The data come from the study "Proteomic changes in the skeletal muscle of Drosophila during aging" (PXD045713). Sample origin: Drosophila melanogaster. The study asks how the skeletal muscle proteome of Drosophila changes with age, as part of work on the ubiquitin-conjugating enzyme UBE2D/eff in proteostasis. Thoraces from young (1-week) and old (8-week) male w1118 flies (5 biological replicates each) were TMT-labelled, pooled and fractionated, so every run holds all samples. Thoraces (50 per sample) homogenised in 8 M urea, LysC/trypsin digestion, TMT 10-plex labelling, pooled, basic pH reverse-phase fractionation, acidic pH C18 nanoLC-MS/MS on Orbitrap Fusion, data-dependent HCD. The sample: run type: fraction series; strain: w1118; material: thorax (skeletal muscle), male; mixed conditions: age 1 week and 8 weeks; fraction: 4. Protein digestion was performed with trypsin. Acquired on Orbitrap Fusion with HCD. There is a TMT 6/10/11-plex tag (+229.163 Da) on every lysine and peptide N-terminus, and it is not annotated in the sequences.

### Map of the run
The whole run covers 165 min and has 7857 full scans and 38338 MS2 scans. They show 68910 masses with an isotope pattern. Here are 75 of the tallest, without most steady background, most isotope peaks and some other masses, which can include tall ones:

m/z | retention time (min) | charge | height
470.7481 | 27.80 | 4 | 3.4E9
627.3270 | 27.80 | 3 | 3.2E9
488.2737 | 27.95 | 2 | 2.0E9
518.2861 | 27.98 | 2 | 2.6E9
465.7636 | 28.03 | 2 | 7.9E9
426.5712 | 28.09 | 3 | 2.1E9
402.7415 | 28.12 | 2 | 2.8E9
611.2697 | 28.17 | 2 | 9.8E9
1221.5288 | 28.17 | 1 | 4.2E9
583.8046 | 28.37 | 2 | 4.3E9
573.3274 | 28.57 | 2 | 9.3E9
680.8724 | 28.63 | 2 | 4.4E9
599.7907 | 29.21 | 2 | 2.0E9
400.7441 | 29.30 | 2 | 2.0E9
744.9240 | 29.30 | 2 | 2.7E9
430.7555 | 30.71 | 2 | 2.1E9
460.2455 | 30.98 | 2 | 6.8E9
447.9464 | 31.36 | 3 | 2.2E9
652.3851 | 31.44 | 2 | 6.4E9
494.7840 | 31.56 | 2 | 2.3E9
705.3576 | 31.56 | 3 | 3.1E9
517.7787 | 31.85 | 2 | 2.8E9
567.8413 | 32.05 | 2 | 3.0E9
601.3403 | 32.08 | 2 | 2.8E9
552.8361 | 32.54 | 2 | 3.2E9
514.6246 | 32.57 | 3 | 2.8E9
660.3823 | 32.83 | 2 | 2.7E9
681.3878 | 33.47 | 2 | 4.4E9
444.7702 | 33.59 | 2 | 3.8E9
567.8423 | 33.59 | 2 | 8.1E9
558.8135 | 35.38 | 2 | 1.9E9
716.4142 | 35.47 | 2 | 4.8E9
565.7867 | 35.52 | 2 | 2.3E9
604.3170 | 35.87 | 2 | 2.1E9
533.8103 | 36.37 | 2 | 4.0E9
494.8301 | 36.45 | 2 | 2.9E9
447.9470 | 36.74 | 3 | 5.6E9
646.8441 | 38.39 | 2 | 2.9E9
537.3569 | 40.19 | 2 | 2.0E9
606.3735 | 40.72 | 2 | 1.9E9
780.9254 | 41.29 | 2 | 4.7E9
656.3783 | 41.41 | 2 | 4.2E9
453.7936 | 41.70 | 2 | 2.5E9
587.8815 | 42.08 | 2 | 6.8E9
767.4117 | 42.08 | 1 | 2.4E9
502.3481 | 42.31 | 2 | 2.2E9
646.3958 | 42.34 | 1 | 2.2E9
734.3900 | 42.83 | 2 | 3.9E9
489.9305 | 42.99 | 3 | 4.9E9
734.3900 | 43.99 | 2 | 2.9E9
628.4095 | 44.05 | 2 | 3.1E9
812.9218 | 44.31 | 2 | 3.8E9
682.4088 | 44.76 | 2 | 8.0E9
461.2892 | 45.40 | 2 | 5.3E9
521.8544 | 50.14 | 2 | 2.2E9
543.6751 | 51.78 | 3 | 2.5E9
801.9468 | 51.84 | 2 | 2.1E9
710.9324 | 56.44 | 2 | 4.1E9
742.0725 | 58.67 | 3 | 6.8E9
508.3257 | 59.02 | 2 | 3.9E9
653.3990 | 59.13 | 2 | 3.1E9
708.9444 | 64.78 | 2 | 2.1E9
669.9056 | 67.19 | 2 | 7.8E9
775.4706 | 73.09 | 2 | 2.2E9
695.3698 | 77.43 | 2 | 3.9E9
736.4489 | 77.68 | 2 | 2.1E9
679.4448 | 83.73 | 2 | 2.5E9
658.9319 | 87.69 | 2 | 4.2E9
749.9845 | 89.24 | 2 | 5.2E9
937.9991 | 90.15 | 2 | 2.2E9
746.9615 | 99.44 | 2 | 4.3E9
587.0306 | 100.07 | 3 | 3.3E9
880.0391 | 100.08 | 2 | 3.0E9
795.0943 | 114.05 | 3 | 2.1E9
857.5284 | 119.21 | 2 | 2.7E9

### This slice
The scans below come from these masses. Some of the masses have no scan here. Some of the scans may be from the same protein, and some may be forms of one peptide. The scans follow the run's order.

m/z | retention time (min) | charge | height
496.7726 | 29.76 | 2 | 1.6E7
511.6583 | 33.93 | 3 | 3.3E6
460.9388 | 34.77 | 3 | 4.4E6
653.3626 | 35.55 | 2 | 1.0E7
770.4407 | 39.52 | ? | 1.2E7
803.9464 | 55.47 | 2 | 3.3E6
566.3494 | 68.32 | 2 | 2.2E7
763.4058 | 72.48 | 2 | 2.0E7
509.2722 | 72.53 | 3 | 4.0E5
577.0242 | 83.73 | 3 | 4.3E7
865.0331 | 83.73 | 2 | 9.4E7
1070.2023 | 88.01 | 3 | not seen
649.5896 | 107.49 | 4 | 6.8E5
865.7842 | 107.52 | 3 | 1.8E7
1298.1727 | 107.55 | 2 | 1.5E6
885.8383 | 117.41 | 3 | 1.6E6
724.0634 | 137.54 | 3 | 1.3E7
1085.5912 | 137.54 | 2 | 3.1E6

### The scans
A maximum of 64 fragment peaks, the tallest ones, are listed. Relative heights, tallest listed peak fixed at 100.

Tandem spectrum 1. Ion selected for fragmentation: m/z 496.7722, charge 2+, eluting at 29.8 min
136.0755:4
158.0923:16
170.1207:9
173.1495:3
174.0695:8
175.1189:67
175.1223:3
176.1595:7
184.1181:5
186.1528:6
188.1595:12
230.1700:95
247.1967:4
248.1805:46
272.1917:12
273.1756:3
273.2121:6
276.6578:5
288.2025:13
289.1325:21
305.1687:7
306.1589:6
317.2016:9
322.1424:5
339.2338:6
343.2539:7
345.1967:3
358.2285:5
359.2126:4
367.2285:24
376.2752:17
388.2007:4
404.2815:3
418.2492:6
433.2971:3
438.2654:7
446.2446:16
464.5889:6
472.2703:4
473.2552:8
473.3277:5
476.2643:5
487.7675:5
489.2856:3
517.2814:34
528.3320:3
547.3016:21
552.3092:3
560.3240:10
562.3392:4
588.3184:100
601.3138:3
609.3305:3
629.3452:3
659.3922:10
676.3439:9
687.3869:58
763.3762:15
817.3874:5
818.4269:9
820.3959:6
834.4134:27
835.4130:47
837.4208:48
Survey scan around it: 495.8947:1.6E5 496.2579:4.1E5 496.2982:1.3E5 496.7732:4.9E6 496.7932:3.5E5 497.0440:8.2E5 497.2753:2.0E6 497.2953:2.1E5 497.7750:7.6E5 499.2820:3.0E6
Fragment annotation: 158.0923 y(1)-NH3 | 175.1189 y(1) | 230.1700 intact tag | 289.1325 y(2)-NH3 | 306.1589 y(2) | 317.2016 b(1) | 388.2007 y(3)-NH3 | 418.2492 a(2) | 446.2446 b(2) | 476.2643 y(4) | 487.7675 prec-H2O++ | 489.2856 a(3) | 517.2814 b(3) | 547.3016 y(5) | 560.3240 a(4) | 588.3184 b(4) | 659.3922 a(5) | 676.3439 y(6) | 687.3869 b(5) | 818.4269 b(6)
Potential peptides:
1. SEAAVMR	very high
Source protein: GEO07911p1 (Dmel\CG3746, Q9W225)

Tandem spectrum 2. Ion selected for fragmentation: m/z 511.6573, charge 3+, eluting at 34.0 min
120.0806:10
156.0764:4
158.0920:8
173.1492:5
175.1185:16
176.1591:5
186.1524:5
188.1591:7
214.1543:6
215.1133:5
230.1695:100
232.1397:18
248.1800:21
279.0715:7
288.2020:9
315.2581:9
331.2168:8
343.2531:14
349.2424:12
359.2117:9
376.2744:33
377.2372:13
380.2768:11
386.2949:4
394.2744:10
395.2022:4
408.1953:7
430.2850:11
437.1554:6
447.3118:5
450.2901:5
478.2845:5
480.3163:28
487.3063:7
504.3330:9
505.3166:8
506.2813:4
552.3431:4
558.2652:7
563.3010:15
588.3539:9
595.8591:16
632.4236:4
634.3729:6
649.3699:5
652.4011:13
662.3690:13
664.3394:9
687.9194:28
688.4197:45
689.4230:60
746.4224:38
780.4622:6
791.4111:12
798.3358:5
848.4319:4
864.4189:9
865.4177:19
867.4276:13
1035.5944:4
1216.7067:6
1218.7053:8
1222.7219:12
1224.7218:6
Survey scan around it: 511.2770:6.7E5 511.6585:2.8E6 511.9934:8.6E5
Fragment annotation: 230.1695 intact tag | 315.2581 a(1) | 343.2531 b(1) | 376.2744 y(1) | 394.2744 b(3)++ | 430.2850 b(2) | 487.3063 y(2)-H2O | 505.3166 y(2) | 552.3431 y(6)++ | 595.8591 y(7)++ | 649.3699 y(4) | 746.4224 y(5)
Potential peptides:
1. ISKPGSEK	very high
Source protein: Ubiquitin carboxyl-terminal hydrolase 47 (Usp47, Q24574)

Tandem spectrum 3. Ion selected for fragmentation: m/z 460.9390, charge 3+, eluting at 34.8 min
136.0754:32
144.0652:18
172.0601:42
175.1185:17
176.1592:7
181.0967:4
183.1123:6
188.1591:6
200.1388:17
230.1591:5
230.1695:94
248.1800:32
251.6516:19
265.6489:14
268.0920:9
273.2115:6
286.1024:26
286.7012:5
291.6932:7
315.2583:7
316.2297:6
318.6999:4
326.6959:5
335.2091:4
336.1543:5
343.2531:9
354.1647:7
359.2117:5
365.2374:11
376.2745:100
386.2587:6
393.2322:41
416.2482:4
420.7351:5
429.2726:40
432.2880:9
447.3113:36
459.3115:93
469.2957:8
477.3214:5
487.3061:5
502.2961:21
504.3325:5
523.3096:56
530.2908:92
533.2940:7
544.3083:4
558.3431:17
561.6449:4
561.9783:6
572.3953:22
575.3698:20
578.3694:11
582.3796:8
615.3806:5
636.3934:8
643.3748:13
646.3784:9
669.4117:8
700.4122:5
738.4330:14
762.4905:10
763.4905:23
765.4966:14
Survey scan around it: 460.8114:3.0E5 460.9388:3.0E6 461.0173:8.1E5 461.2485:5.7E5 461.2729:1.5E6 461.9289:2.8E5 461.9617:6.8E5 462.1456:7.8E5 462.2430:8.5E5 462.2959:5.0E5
Fragment annotation: 136.0754 imm. Y | 230.1695 intact tag | 265.6489 b(2)++ | 365.2374 a(1) | 376.2745 y(1) | 393.2322 b(1) | 447.3113 y(2) | 502.2961 a(2) | 530.2908 b(2) | 558.3431 y(3)-NH3 | 575.3698 y(3) | 615.3806 a(3) | 643.3748 b(3) | 738.4330 y(4)
Potential peptides:
1. YHIYQAK	high
Source protein: Large ribosomal subunit protein mL37 (CG6547-RA, B3DNM7)

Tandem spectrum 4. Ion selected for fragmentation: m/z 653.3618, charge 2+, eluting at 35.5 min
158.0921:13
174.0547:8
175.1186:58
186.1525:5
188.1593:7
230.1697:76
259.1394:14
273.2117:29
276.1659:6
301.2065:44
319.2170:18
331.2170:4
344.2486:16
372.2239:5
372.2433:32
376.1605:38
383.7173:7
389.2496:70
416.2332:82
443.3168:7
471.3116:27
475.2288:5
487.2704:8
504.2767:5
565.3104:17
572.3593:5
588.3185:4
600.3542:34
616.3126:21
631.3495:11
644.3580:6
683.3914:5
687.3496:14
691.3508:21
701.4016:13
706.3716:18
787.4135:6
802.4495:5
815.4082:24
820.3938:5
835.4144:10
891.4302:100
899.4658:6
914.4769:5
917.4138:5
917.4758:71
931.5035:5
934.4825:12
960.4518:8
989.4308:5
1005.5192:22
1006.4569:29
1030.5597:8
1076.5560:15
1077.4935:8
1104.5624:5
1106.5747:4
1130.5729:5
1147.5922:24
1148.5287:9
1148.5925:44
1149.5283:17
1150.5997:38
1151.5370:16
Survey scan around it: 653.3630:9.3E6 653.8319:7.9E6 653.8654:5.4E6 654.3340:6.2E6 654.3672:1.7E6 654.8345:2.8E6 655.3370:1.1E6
Fragment annotation: 158.0921 y(1)-NH3 | 175.1186 y(1) | 230.1697 intact tag | 259.1394 y(2)-NH3 | 273.2117 a(1) | 276.1659 y(2) | 301.2065 b(1) | 344.2486 a(2) | 372.2239 y(3)-NH3 | 372.2433 b(2) | 389.2496 y(3) | 443.3168 a(3) | 471.3116 b(3) | 504.2767 y(4) | 572.3593 a(4) | 600.3542 b(4) | 644.3580 prec-H2O++ | 683.3914 b(5)-H2O | 701.4016 b(5) | 706.3716 y(6) | 802.4495 b(6) | 835.4144 y(7) | 899.4658 b(7)-H2O | 917.4758 b(7) | 934.4825 y(8) | 1005.5192 y(9) | 1030.5597 b(8)
Potential peptides:
1. AAVETTDLTR	very high
Source protein: Ubiquitin carboxyl-terminal hydrolase 47 (Usp47, Q24574)

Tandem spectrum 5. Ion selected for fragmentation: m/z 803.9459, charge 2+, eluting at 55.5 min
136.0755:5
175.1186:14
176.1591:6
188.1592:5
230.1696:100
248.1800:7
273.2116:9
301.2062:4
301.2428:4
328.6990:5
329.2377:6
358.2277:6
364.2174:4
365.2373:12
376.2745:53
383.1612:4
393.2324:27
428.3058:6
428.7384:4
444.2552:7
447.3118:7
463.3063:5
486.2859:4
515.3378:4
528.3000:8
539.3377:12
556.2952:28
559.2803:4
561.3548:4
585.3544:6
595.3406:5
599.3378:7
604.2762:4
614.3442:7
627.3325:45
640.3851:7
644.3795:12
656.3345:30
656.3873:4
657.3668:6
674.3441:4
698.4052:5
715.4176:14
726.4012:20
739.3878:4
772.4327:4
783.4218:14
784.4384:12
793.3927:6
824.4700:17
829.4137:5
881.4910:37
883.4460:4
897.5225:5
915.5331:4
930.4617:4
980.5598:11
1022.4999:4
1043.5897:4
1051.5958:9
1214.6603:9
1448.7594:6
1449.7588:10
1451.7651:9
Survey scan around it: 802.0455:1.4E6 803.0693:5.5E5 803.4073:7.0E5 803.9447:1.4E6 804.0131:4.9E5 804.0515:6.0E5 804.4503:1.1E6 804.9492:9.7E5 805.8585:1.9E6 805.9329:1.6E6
Fragment annotation: 136.0755 imm. Y | 230.1696 intact tag | 365.2373 a(1) | 376.2745 y(1) | 393.2324 b(1) | 528.3000 a(2) | 539.3377 y(2) | 556.2952 b(2) | 599.3378 a(3) | 627.3325 b(3) | 640.3851 y(3) | 698.4052 a(4) | 726.4012 b(4) | 783.4218 b(5) | 824.4700 y(5) | 881.4910 y(6) | 980.5598 y(7) | 1051.5958 y(8) | 1214.6603 y(9)
Potential peptides:
1. YYAVGPSTYK	very high
Source protein: GEO07911p1 (Dmel\CG3746, Q9W225)

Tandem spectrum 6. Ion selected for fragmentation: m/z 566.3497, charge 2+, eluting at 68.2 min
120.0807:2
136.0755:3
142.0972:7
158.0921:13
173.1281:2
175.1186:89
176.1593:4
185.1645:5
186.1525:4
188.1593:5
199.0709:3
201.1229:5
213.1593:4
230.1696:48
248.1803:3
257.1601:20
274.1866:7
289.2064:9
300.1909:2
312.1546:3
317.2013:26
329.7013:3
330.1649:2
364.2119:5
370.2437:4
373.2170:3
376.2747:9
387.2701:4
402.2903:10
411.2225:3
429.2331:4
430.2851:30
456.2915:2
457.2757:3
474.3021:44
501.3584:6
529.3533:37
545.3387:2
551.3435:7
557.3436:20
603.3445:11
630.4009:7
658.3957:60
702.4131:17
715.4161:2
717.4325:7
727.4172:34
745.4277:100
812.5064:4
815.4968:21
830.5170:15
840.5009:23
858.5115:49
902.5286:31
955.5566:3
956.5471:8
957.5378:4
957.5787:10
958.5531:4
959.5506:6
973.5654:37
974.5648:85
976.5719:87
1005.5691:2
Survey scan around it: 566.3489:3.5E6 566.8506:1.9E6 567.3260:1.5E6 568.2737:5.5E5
Fragment annotation: 158.0921 y(1)-NH3 | 173.1281 internal-SL-CO | 175.1186 y(1) | 185.1645 internal-LV-CO | 201.1229 internal-SL | 213.1593 internal-LV | 230.1696 intact tag | 257.1601 y(2)-NH3 | 274.1866 y(2) | 289.2064 a(1) | 300.1909 internal-SLV | 312.1546 internal-ESL-H2O | 317.2013 b(1) | 330.1649 internal-ESL | 370.2437 y(3)-NH3 | 387.2701 y(3) | 402.2903 a(2) | 429.2331 internal-LVES | 430.2851 b(2) | 456.2915 y(4)-H2O | 457.2757 y(4)-NH3 | 474.3021 y(4) | 501.3584 a(3) | 529.3533 b(3) | 557.3436 prec-H2O++ | 603.3445 y(5) | 630.4009 a(4) | 658.3957 b(4) | 702.4131 y(6) | 717.4325 a(5) | 727.4172 b(5)-H2O | 745.4277 b(5) | 815.4968 y(7) | 830.5170 a(6) | 840.5009 b(6)-H2O | 858.5115 b(6) | 957.5787 b(7)
Potential peptides:
1. SLVESLVR	very high
Source protein: Trimethyllysine dioxygenase, mitochondrial (CG4335, Q4V6C2)

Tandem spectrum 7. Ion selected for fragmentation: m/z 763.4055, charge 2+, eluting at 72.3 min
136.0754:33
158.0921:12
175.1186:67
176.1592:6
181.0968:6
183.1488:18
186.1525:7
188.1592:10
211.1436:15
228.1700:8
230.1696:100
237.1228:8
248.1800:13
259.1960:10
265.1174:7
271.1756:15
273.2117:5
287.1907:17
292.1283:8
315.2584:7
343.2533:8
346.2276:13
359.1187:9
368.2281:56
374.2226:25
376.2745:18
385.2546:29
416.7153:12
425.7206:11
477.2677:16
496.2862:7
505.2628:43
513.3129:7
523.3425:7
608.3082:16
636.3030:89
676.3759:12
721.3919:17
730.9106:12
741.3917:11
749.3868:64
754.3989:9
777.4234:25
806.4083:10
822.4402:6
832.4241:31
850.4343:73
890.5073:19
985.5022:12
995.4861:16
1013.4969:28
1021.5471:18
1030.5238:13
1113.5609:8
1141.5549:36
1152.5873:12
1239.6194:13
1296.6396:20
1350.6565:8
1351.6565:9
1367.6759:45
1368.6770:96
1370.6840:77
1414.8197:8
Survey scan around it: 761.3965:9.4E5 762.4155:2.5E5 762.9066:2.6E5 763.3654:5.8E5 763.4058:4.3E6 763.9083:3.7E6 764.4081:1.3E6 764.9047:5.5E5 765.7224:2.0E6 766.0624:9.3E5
Fragment annotation: 136.0754 imm. Y | 158.0921 y(1)-NH3 | 175.1186 y(1) | 183.1488 internal-PL-CO | 211.1436 internal-PL | 230.1696 intact tag | 237.1228 internal-TY-CO | 259.1960 a(1) | 265.1174 internal-TY | 271.1756 y(2)-NH3 | 287.1907 b(1) | 292.1283 internal-YQ | 346.2276 a(2) | 368.2281 y(3)-NH3 | 374.2226 b(2) | 385.2546 y(3) | 477.2677 a(3) | 496.2862 y(4)-NH3 | 505.2628 b(3) | 513.3129 y(4) | 608.3082 a(4) | 636.3030 b(4) | 676.3759 y(5) | 721.3919 a(5) | 749.3868 b(5) | 754.3989 prec-H2O++ | 777.4234 y(6) | 822.4402 a(6) | 832.4241 b(6)-H2O | 850.4343 b(6) | 890.5073 y(7) | 985.5022 a(7) | 995.4861 b(7)-H2O | 1013.4969 b(7) | 1021.5471 y(8) | 1113.5609 a(8) | 1141.5549 b(8) | 1152.5873 y(9) | 1239.6194 y(10)
Potential peptides:
1. GSMMITYQPLR	very high
Source protein: Black, isoform A (Adc, Q24062)

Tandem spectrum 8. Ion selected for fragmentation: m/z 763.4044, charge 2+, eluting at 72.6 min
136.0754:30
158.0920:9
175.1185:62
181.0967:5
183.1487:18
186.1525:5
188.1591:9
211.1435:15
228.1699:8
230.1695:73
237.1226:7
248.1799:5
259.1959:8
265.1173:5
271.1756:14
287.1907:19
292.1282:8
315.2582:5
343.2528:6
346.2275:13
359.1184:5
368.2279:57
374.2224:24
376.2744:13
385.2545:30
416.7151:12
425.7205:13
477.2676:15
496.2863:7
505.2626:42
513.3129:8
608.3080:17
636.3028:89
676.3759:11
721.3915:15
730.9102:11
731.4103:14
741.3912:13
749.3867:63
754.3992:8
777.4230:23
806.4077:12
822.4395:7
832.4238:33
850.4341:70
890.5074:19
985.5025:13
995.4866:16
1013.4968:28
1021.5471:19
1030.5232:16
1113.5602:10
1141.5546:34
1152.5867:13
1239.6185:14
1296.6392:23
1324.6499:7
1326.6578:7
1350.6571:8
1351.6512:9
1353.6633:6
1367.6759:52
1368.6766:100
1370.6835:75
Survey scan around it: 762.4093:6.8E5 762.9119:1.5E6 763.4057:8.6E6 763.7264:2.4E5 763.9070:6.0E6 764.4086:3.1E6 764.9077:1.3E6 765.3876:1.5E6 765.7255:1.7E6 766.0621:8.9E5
The same precursor as scan 7 and at about the same time. The peaks in common include scan 7's y(3), y(4), y(5), y(6), y(7), y(8), y(9) and y(10).
Fragment annotation: 136.0754 imm. Y | 158.0920 y(1)-NH3 | 175.1185 y(1) | 183.1487 internal-PL-CO | 211.1435 internal-PL | 230.1695 intact tag | 237.1226 internal-TY-CO | 259.1959 a(1) | 265.1173 internal-TY | 271.1756 y(2)-NH3 | 287.1907 b(1) | 292.1282 internal-YQ | 346.2275 a(2) | 368.2279 y(3)-NH3 | 374.2224 b(2) | 385.2545 y(3) | 477.2676 a(3) | 496.2863 y(4)-NH3 | 505.2626 b(3) | 513.3129 y(4) | 608.3080 a(4) | 636.3028 b(4) | 676.3759 y(5) | 721.3915 a(5) | 749.3867 b(5) | 754.3992 prec-H2O++ | 777.4230 y(6) | 822.4395 a(6) | 832.4238 b(6)-H2O | 850.4341 b(6) | 890.5074 y(7) | 985.5025 a(7) | 995.4866 b(7)-H2O | 1013.4968 b(7) | 1021.5471 y(8) | 1113.5602 a(8) | 1141.5546 b(8) | 1152.5867 y(9) | 1239.6185 y(10)
Potential peptides:
1. GSMMITYQPLR	very high
Source protein: Black, isoform A (Adc, Q24062)

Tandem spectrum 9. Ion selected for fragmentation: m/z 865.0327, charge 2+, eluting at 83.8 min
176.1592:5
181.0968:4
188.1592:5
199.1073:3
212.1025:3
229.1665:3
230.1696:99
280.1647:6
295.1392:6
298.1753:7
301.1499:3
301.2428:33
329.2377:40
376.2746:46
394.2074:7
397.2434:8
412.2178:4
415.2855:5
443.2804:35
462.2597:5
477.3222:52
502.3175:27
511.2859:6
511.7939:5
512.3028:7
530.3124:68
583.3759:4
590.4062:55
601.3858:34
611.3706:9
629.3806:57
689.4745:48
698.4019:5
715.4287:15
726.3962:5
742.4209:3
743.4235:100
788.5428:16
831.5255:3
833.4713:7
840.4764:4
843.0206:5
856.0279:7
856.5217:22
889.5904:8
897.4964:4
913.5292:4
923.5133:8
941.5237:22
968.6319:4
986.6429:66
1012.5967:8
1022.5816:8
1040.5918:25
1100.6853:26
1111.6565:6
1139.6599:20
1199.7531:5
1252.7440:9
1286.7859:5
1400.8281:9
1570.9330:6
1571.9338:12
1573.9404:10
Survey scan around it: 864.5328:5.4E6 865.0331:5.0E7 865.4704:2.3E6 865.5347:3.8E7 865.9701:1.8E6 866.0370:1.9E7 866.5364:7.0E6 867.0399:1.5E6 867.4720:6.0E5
Fragment annotation: 181.0968 internal-PT-H2O | 199.1073 internal-PT | 212.1025 internal-NP | 230.1696 intact tag | 280.1647 internal-PTV-H2O | 298.1753 internal-PTV | 301.1499 internal-NSV | 301.2428 a(1) | 329.2377 b(1) | 376.2746 y(1) | 397.2434 internal-PTVV | 412.2178 internal-VNPT | 415.2855 a(2) | 443.2804 b(2) | 477.3222 y(2) | 502.3175 a(3) | 512.3028 b(3)-H2O | 530.3124 b(3) | 590.4062 y(3) | 601.3858 a(4) | 611.3706 b(4)-H2O | 629.3806 b(4) | 689.4745 y(4) | 715.4287 a(5) | 726.3962 b(5)-NH3 | 743.4235 b(5) | 788.5428 y(5) | 840.4764 b(6) | 856.0279 prec-H2O++ | 856.5217 prec-NH3++ | 889.5904 y(6) | 913.5292 a(7) | 923.5133 b(7)-H2O | 941.5237 b(7) | 968.6319 y(7)-H2O | 986.6429 y(7) | 1012.5967 a(8) | 1022.5816 b(8)-H2O | 1040.5918 b(8) | 1100.6853 y(8) | 1139.6599 b(9) | 1199.7531 y(9) | 1252.7440 b(10) | 1286.7859 y(10) | 1400.8281 y(11)
Potential peptides:
1. VNSVNPTVVLTK	very high
Source protein: RH57257p (Dmel\CG7322, Q9VWP2)

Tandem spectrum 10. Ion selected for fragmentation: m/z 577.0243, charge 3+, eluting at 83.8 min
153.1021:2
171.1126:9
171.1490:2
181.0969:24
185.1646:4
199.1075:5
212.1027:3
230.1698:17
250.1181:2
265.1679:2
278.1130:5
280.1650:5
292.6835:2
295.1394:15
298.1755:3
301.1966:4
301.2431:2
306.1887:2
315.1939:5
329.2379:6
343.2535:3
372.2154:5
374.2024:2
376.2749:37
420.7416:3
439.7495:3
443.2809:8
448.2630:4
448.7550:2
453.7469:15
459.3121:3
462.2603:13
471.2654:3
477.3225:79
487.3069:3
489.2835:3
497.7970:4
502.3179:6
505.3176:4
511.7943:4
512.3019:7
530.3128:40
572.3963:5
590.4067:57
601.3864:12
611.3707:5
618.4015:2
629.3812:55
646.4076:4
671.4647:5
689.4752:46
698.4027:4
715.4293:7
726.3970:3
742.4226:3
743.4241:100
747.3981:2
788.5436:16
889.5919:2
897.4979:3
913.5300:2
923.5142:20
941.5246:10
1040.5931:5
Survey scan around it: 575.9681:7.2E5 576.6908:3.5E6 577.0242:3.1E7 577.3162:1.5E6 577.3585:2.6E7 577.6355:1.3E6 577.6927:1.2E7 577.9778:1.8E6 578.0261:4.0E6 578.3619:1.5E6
Same neutral mass as scan 9, in a different charge state and at about the same time. Recurring here: scan 9's b(7), b(8), y(1), y(2), y(3), y(4), y(5) and y(6).
Fragment annotation: 171.1126 internal-PT-CO | 181.0969 internal-PT-H2O | 199.1075 internal-PT | 212.1027 internal-NP | 230.1698 intact tag | 280.1650 internal-PTV-H2O | 298.1755 internal-PTV | 301.2431 a(1) | 329.2379 b(1) | 376.2749 y(1) | 443.2809 b(2) | 459.3121 y(2)-H2O | 477.3225 y(2) | 502.3179 a(3) | 512.3019 b(3)-H2O | 530.3128 b(3) | 572.3963 y(3)-H2O | 590.4067 y(3) | 601.3864 a(4) | 611.3707 b(4)-H2O | 629.3812 b(4) | 671.4647 y(4)-H2O | 689.4752 y(4) | 715.4293 a(5) | 726.3970 b(5)-NH3 | 743.4241 b(5) | 788.5436 y(5) | 889.5919 y(6) | 913.5300 a(7) | 923.5142 b(7)-H2O | 941.5246 b(7) | 1040.5931 b(8)
Potential peptides:
1. VNSVNPTVVLTK	very high
Source protein: RH57257p (Dmel\CG7322, Q9VWP2)

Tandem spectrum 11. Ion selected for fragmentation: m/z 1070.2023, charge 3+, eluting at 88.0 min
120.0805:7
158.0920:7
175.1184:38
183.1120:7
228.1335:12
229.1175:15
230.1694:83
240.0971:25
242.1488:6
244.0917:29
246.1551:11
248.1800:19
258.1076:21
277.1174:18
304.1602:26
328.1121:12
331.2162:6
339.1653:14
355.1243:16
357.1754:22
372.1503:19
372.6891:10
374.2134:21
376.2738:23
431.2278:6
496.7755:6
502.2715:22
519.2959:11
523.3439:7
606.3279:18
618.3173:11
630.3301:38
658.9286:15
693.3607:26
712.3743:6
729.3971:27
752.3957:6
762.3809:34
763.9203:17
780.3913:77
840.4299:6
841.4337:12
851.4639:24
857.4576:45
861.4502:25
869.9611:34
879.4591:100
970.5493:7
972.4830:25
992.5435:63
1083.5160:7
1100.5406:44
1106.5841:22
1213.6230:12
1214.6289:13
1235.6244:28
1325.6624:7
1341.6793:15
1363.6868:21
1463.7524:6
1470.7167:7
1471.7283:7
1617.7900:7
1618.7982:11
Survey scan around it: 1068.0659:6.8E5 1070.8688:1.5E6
Fragment annotation: 120.0805 imm. F | 158.0920 y(1)-NH3 | 175.1184 y(1) | 228.1335 internal-LN | 229.1175 internal-VE | 230.1694 intact tag | 240.0971 internal-EQ-H2O | 242.1488 internal-QI | 244.0917 internal-NE | 246.1551 y(2) | 258.1076 internal-EQ | 277.1174 internal-EF | 331.2162 b(1) | 339.1653 internal-LNE-H2O | 357.1754 internal-LNE | 372.1503 internal-NEQ | 374.2134 y(3) | 502.2715 y(4) | 519.2959 b(3) | 606.3279 b(4) | 630.3301 y(5) | 693.3607 b(5) | 712.3743 y(6)-NH3 | 729.3971 y(6) | 752.3957 a(6) | 762.3809 b(6)-H2O | 780.3913 b(6) | 840.4299 y(7)-NH3 | 851.4639 a(7) | 857.4576 y(7) | 861.4502 b(7)-H2O | 879.4591 b(7) | 972.4830 y(8) | 992.5435 b(8) | 1083.5160 y(9)-NH3 | 1100.5406 y(9) | 1106.5841 b(9) | 1213.6230 y(10) | 1214.6289 y(10) isotope | 1235.6244 b(10) | 1341.6793 y(11) | 1363.6868 b(11) | 1470.7167 y(12) | 1471.7283 y(12) isotope | 1617.7900 y(13) | 1618.7982 y(13) isotope
Potential peptides:
1. TSTSSSVLNEQVEFEQIQDQVQQQAR	very high
Source protein: GH02426p (CG33111, Q7YTY2)

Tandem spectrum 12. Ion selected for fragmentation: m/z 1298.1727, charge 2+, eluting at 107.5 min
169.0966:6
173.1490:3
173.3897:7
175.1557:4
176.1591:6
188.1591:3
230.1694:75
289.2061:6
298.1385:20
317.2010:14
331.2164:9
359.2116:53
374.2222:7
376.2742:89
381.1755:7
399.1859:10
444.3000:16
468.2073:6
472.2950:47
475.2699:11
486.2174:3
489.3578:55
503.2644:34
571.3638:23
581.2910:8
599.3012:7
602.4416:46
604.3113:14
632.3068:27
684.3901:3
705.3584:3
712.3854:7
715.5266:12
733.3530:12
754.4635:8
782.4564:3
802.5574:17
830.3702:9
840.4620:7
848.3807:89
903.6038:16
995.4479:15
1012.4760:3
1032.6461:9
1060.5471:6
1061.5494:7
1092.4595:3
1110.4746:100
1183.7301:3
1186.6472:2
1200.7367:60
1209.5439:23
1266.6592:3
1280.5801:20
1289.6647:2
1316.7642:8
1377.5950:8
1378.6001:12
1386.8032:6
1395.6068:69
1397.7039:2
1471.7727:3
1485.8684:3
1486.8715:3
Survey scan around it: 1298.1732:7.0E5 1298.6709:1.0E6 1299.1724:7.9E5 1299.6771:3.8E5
Fragment annotation: 169.0966 internal-PA | 230.1694 intact tag | 289.2061 a(1) | 298.1385 internal-PAE | 317.2010 b(1) | 374.2222 b(2) | 376.2742 y(1) | 399.1859 internal-PAET | 475.2699 a(3) | 486.2174 internal-PAETS | 489.3578 y(2) | 503.2644 b(3) | 599.3012 internal-PAETSL | 602.4416 y(3) | 604.3113 a(4) | 632.3068 b(4) | 705.3584 a(5) | 715.5266 y(4) | 733.3530 b(5) | 802.5574 y(5) | 830.3702 b(6)-H2O | 848.3807 b(6) | 903.6038 y(6) | 995.4479 b(7) | 1032.6461 y(7) | 1092.4595 b(8)-H2O | 1110.4746 b(8) | 1200.7367 y(9) | 1209.5439 b(9) | 1280.5801 b(10) | 1289.6647 prec-NH3++ | 1377.5950 b(11)-H2O | 1378.6001 b(11)-H2O isotope | 1386.8032 y(11) | 1395.6068 b(11) | 1485.8684 y(12) | 1486.8715 y(12) isotope
Potential peptides:
1. SGEETDFDVADPAETSLLIK	very high
Source protein: DEAD-box helicase Dbp80 (Dbp80, O61305)

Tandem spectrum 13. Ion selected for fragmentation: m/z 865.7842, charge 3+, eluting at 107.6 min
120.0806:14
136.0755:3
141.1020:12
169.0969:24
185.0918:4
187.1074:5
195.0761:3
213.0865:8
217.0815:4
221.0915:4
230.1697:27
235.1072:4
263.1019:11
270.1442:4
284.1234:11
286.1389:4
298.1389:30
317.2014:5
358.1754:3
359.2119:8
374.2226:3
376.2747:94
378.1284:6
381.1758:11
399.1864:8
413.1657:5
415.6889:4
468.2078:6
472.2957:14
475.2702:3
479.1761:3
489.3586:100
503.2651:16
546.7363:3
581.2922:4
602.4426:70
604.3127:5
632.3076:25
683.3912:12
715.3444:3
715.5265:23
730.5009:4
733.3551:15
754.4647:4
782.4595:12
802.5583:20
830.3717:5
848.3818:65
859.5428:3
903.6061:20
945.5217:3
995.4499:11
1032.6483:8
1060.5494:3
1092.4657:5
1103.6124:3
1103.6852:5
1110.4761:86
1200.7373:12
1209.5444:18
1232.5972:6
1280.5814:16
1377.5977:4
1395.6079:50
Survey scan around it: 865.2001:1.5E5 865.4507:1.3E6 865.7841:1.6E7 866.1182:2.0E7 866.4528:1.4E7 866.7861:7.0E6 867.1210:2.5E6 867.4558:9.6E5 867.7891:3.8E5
Same neutral mass as scan 12, in a different charge state and at about the same time. Shared peaks include that scan's y(1), y(2), y(3), y(4), y(5), y(6), y(7) and y(9).
Fragment annotation: 120.0806 imm. F | 141.1020 internal-PA-CO | 169.0969 internal-PA | 185.0918 internal-DP-CO | 213.0865 internal-DP | 217.0815 internal-TD | 230.1697 intact tag | 235.1072 internal-DF-CO | 263.1019 internal-DF | 284.1234 internal-ADP | 286.1389 internal-DVA | 298.1389 internal-PAE | 317.2014 b(1) | 374.2226 b(2) | 376.2747 y(1) | 378.1284 internal-DFD | 399.1864 internal-PAET | 413.1657 internal-DPAE | 475.2702 a(3) | 479.1761 internal-TDFD | 489.3586 y(2) | 503.2651 b(3) | 602.4426 y(3) | 604.3127 a(4) | 632.3076 b(4) | 715.3444 b(5)-H2O | 715.5265 y(4) | 733.3551 b(5) | 802.5583 y(5) | 830.3717 b(6)-H2O | 848.3818 b(6) | 903.6061 y(6) | 995.4499 b(7) | 1032.6483 y(7) | 1092.4657 b(8)-H2O | 1103.6852 y(8) | 1110.4761 b(8) | 1200.7373 y(9) | 1209.5444 b(9) | 1280.5814 b(10) | 1377.5977 b(11)-H2O | 1395.6079 b(11)
Potential peptides:
1. SGEETDFDVADPAETSLLIK	very high
Source protein: DEAD-box helicase Dbp80 (Dbp80, O61305)
Likely also present: EIPNVYDGDLM[Oxidation]DEEQILK (3+), giving 472.2957 b(2) | 683.3912 b(4) | 730.5009 y(4) | 782.4595 b(5) | 859.5428 y(5) | 945.5217 b(6) | 1060.5494 b(7) | 1103.6124 y(7) | 1232.5972 b(9)

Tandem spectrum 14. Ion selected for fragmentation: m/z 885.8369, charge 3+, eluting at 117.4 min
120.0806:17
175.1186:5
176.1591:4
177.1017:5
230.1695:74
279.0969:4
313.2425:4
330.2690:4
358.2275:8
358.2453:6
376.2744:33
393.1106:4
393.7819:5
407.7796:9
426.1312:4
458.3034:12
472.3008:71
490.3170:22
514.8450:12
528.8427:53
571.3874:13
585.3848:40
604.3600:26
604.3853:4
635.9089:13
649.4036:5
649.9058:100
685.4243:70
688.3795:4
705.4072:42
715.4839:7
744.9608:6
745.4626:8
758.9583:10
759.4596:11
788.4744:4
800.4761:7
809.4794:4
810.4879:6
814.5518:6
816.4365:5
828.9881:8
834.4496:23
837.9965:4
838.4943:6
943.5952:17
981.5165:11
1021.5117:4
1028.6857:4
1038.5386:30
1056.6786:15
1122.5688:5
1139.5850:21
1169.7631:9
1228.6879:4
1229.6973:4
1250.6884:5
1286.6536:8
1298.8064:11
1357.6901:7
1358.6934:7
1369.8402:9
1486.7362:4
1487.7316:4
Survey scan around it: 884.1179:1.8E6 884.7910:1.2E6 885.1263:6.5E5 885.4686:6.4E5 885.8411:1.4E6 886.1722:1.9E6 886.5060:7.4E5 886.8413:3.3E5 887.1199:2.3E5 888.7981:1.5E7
Fragment annotation: 120.0806 imm. F | 230.1695 intact tag | 358.2275 b(1) | 358.2453 b(2)++ | 376.2744 y(1) | 407.7796 b(3)++ | 472.3008 b(4)++ | 490.3170 y(2) | 528.8427 b(5)++ | 585.3848 b(6)++ | 604.3600 y(3) | 649.9058 b(7)++ | 685.4243 b(8)++ | 688.3795 y(4)-NH3 | 705.4072 y(4) | 715.4839 b(2) | 758.9583 b(9)++ | 759.4596 b(9)++ isotope | 800.4761 b(10)-H2O++ | 809.4794 b(10)++ | 814.5518 b(3) | 816.4365 y(5)-H2O | 828.9881 b(11)-H2O++ | 834.4496 y(5) | 837.9965 b(11)++ | 838.4943 b(11)++ isotope | 943.5952 b(4) | 981.5165 y(6) | 1021.5117 y(7)-NH3 | 1028.6857 a(5) | 1038.5386 y(7) | 1056.6786 b(5) | 1122.5688 y(8)-NH3 | 1139.5850 y(8) | 1169.7631 b(6) | 1286.6536 y(9) | 1298.8064 b(7) | 1357.6901 y(10) | 1358.6934 y(10) isotope | 1369.8402 b(8) | 1486.7362 y(11) | 1487.7316 y(11) isotope
Potential peptides:
1. QKVELLEAFTGFETNNK	very high
Source protein: Phospholipid scramblase (scramb1, Q9VT88)

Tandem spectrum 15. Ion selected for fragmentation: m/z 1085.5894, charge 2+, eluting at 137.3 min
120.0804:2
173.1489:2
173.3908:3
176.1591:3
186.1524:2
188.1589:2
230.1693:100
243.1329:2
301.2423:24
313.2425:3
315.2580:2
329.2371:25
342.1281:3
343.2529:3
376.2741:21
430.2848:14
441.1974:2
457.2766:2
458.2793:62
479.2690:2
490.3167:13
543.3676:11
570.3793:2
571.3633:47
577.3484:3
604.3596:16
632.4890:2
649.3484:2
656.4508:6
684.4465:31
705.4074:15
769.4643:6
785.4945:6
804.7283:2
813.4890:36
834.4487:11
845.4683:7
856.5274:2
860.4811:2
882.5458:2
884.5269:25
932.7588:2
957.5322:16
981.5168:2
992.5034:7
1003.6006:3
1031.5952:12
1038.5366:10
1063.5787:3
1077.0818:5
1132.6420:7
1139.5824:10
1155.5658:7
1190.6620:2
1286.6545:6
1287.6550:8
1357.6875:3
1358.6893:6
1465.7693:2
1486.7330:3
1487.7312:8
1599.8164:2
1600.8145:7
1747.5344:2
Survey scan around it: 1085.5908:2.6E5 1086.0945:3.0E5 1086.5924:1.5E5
Relative to scan 14, this peptide measures about 485.32 Da lighter. Shared peaks include scan 14's y(4), y(5), y(6), y(7), y(8), y(9), y(10) and y(11). Moved by the same mass: that scan's b(4) to 458.2793 (b(2) here), b(5) to 571.3633 (b(3) here), b(6) to 684.4465 (b(4) here), b(7) to 813.4890 (b(5) here), b(8) to 884.5269 (b(6) here).
Fragment annotation: 120.0804 imm. F | 230.1693 intact tag | 243.1329 internal-EL | 301.2423 a(1) | 329.2371 b(1) | 376.2741 y(1) | 430.2848 a(2) | 458.2793 b(2) | 490.3167 y(2) | 543.3676 a(3) | 571.3633 b(3) | 604.3596 y(3) | 656.4508 a(4) | 684.4465 b(4) | 705.4074 y(4) | 785.4945 a(5) | 813.4890 b(5) | 834.4487 y(5) | 856.5274 a(6) | 884.5269 b(6) | 981.5168 y(6) | 1003.6006 a(7) | 1031.5952 b(7) | 1038.5366 y(7) | 1077.0818 prec-NH3++ | 1132.6420 b(8) | 1139.5824 y(8) | 1286.6545 y(9) | 1287.6550 y(9) isotope | 1357.6875 y(10) | 1465.7693 b(11) | 1486.7330 y(11) | 1599.8164 y(12)
Potential peptides:
1. VELLEAFTGFETNNK	very high
Source protein: Phospholipid scramblase (scramb1, Q9VT88)

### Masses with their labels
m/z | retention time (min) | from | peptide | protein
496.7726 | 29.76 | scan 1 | SEAAVMR | GEO07911p1 (Q9W225)
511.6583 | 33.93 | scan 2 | ISKPGSEK | Usp47
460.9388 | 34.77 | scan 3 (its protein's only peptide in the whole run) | YHIYQAK | Large ribosomal subunit protein mL37 (B3DNM7) (rests on one peptide)
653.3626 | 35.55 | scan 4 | AAVETTDLTR | Usp47
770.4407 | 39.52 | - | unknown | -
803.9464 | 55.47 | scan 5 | YYAVGPSTYK | GEO07911p1 (Q9W225)
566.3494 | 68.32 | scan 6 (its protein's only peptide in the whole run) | SLVESLVR | Trimethyllysine dioxygenase, mitochondrial (Q4V6C2) (rests on one peptide)
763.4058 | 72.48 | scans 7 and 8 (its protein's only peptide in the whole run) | GSMMITYQPLR | Adc (rests on one peptide)
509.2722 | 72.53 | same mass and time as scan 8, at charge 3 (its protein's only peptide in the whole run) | GSMMITYQPLR | Adc (rests on one peptide)
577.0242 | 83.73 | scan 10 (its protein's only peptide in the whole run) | VNSVNPTVVLTK | RH57257p (Q9VWP2) (rests on one peptide)
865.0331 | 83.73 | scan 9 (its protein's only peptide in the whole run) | VNSVNPTVVLTK | RH57257p (Q9VWP2) (rests on one peptide)
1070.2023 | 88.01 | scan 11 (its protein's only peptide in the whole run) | TSTSSSVLNEQVEFEQIQDQVQQQAR | GH02426p (Q7YTY2) (rests on one peptide)
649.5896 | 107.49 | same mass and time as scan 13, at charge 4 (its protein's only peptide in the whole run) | SGEETDFDVADPAETSLLIK | Dbp80 (rests on one peptide)
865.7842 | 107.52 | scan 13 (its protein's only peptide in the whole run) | SGEETDFDVADPAETSLLIK | Dbp80 (rests on one peptide)
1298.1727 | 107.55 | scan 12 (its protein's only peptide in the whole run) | SGEETDFDVADPAETSLLIK | Dbp80 (rests on one peptide)
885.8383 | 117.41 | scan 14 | QKVELLEAFTGFETNNK | scramb1
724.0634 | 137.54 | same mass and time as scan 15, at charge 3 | VELLEAFTGFETNNK | scramb1
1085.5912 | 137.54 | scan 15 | VELLEAFTGFETNNK | scramb1

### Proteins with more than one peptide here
- Scans 1 and 5: 2 peptides of GEO07911p1 (Dmel\CG3746, Q9W225). These scans cover residues 69-78 and 88-94 of its 151 residues.
- Scans 2 and 4: 2 peptides of Ubiquitin carboxyl-terminal hydrolase 47 (Usp47, Q24574). These scans cover residues 187-194 and 455-464 of its 1556 residues.
- Scans 14 and 15: 2 peptides of Phospholipid scramblase (scramb1, Q9VT88). These scans cover residues 210-226 of its 416 residues.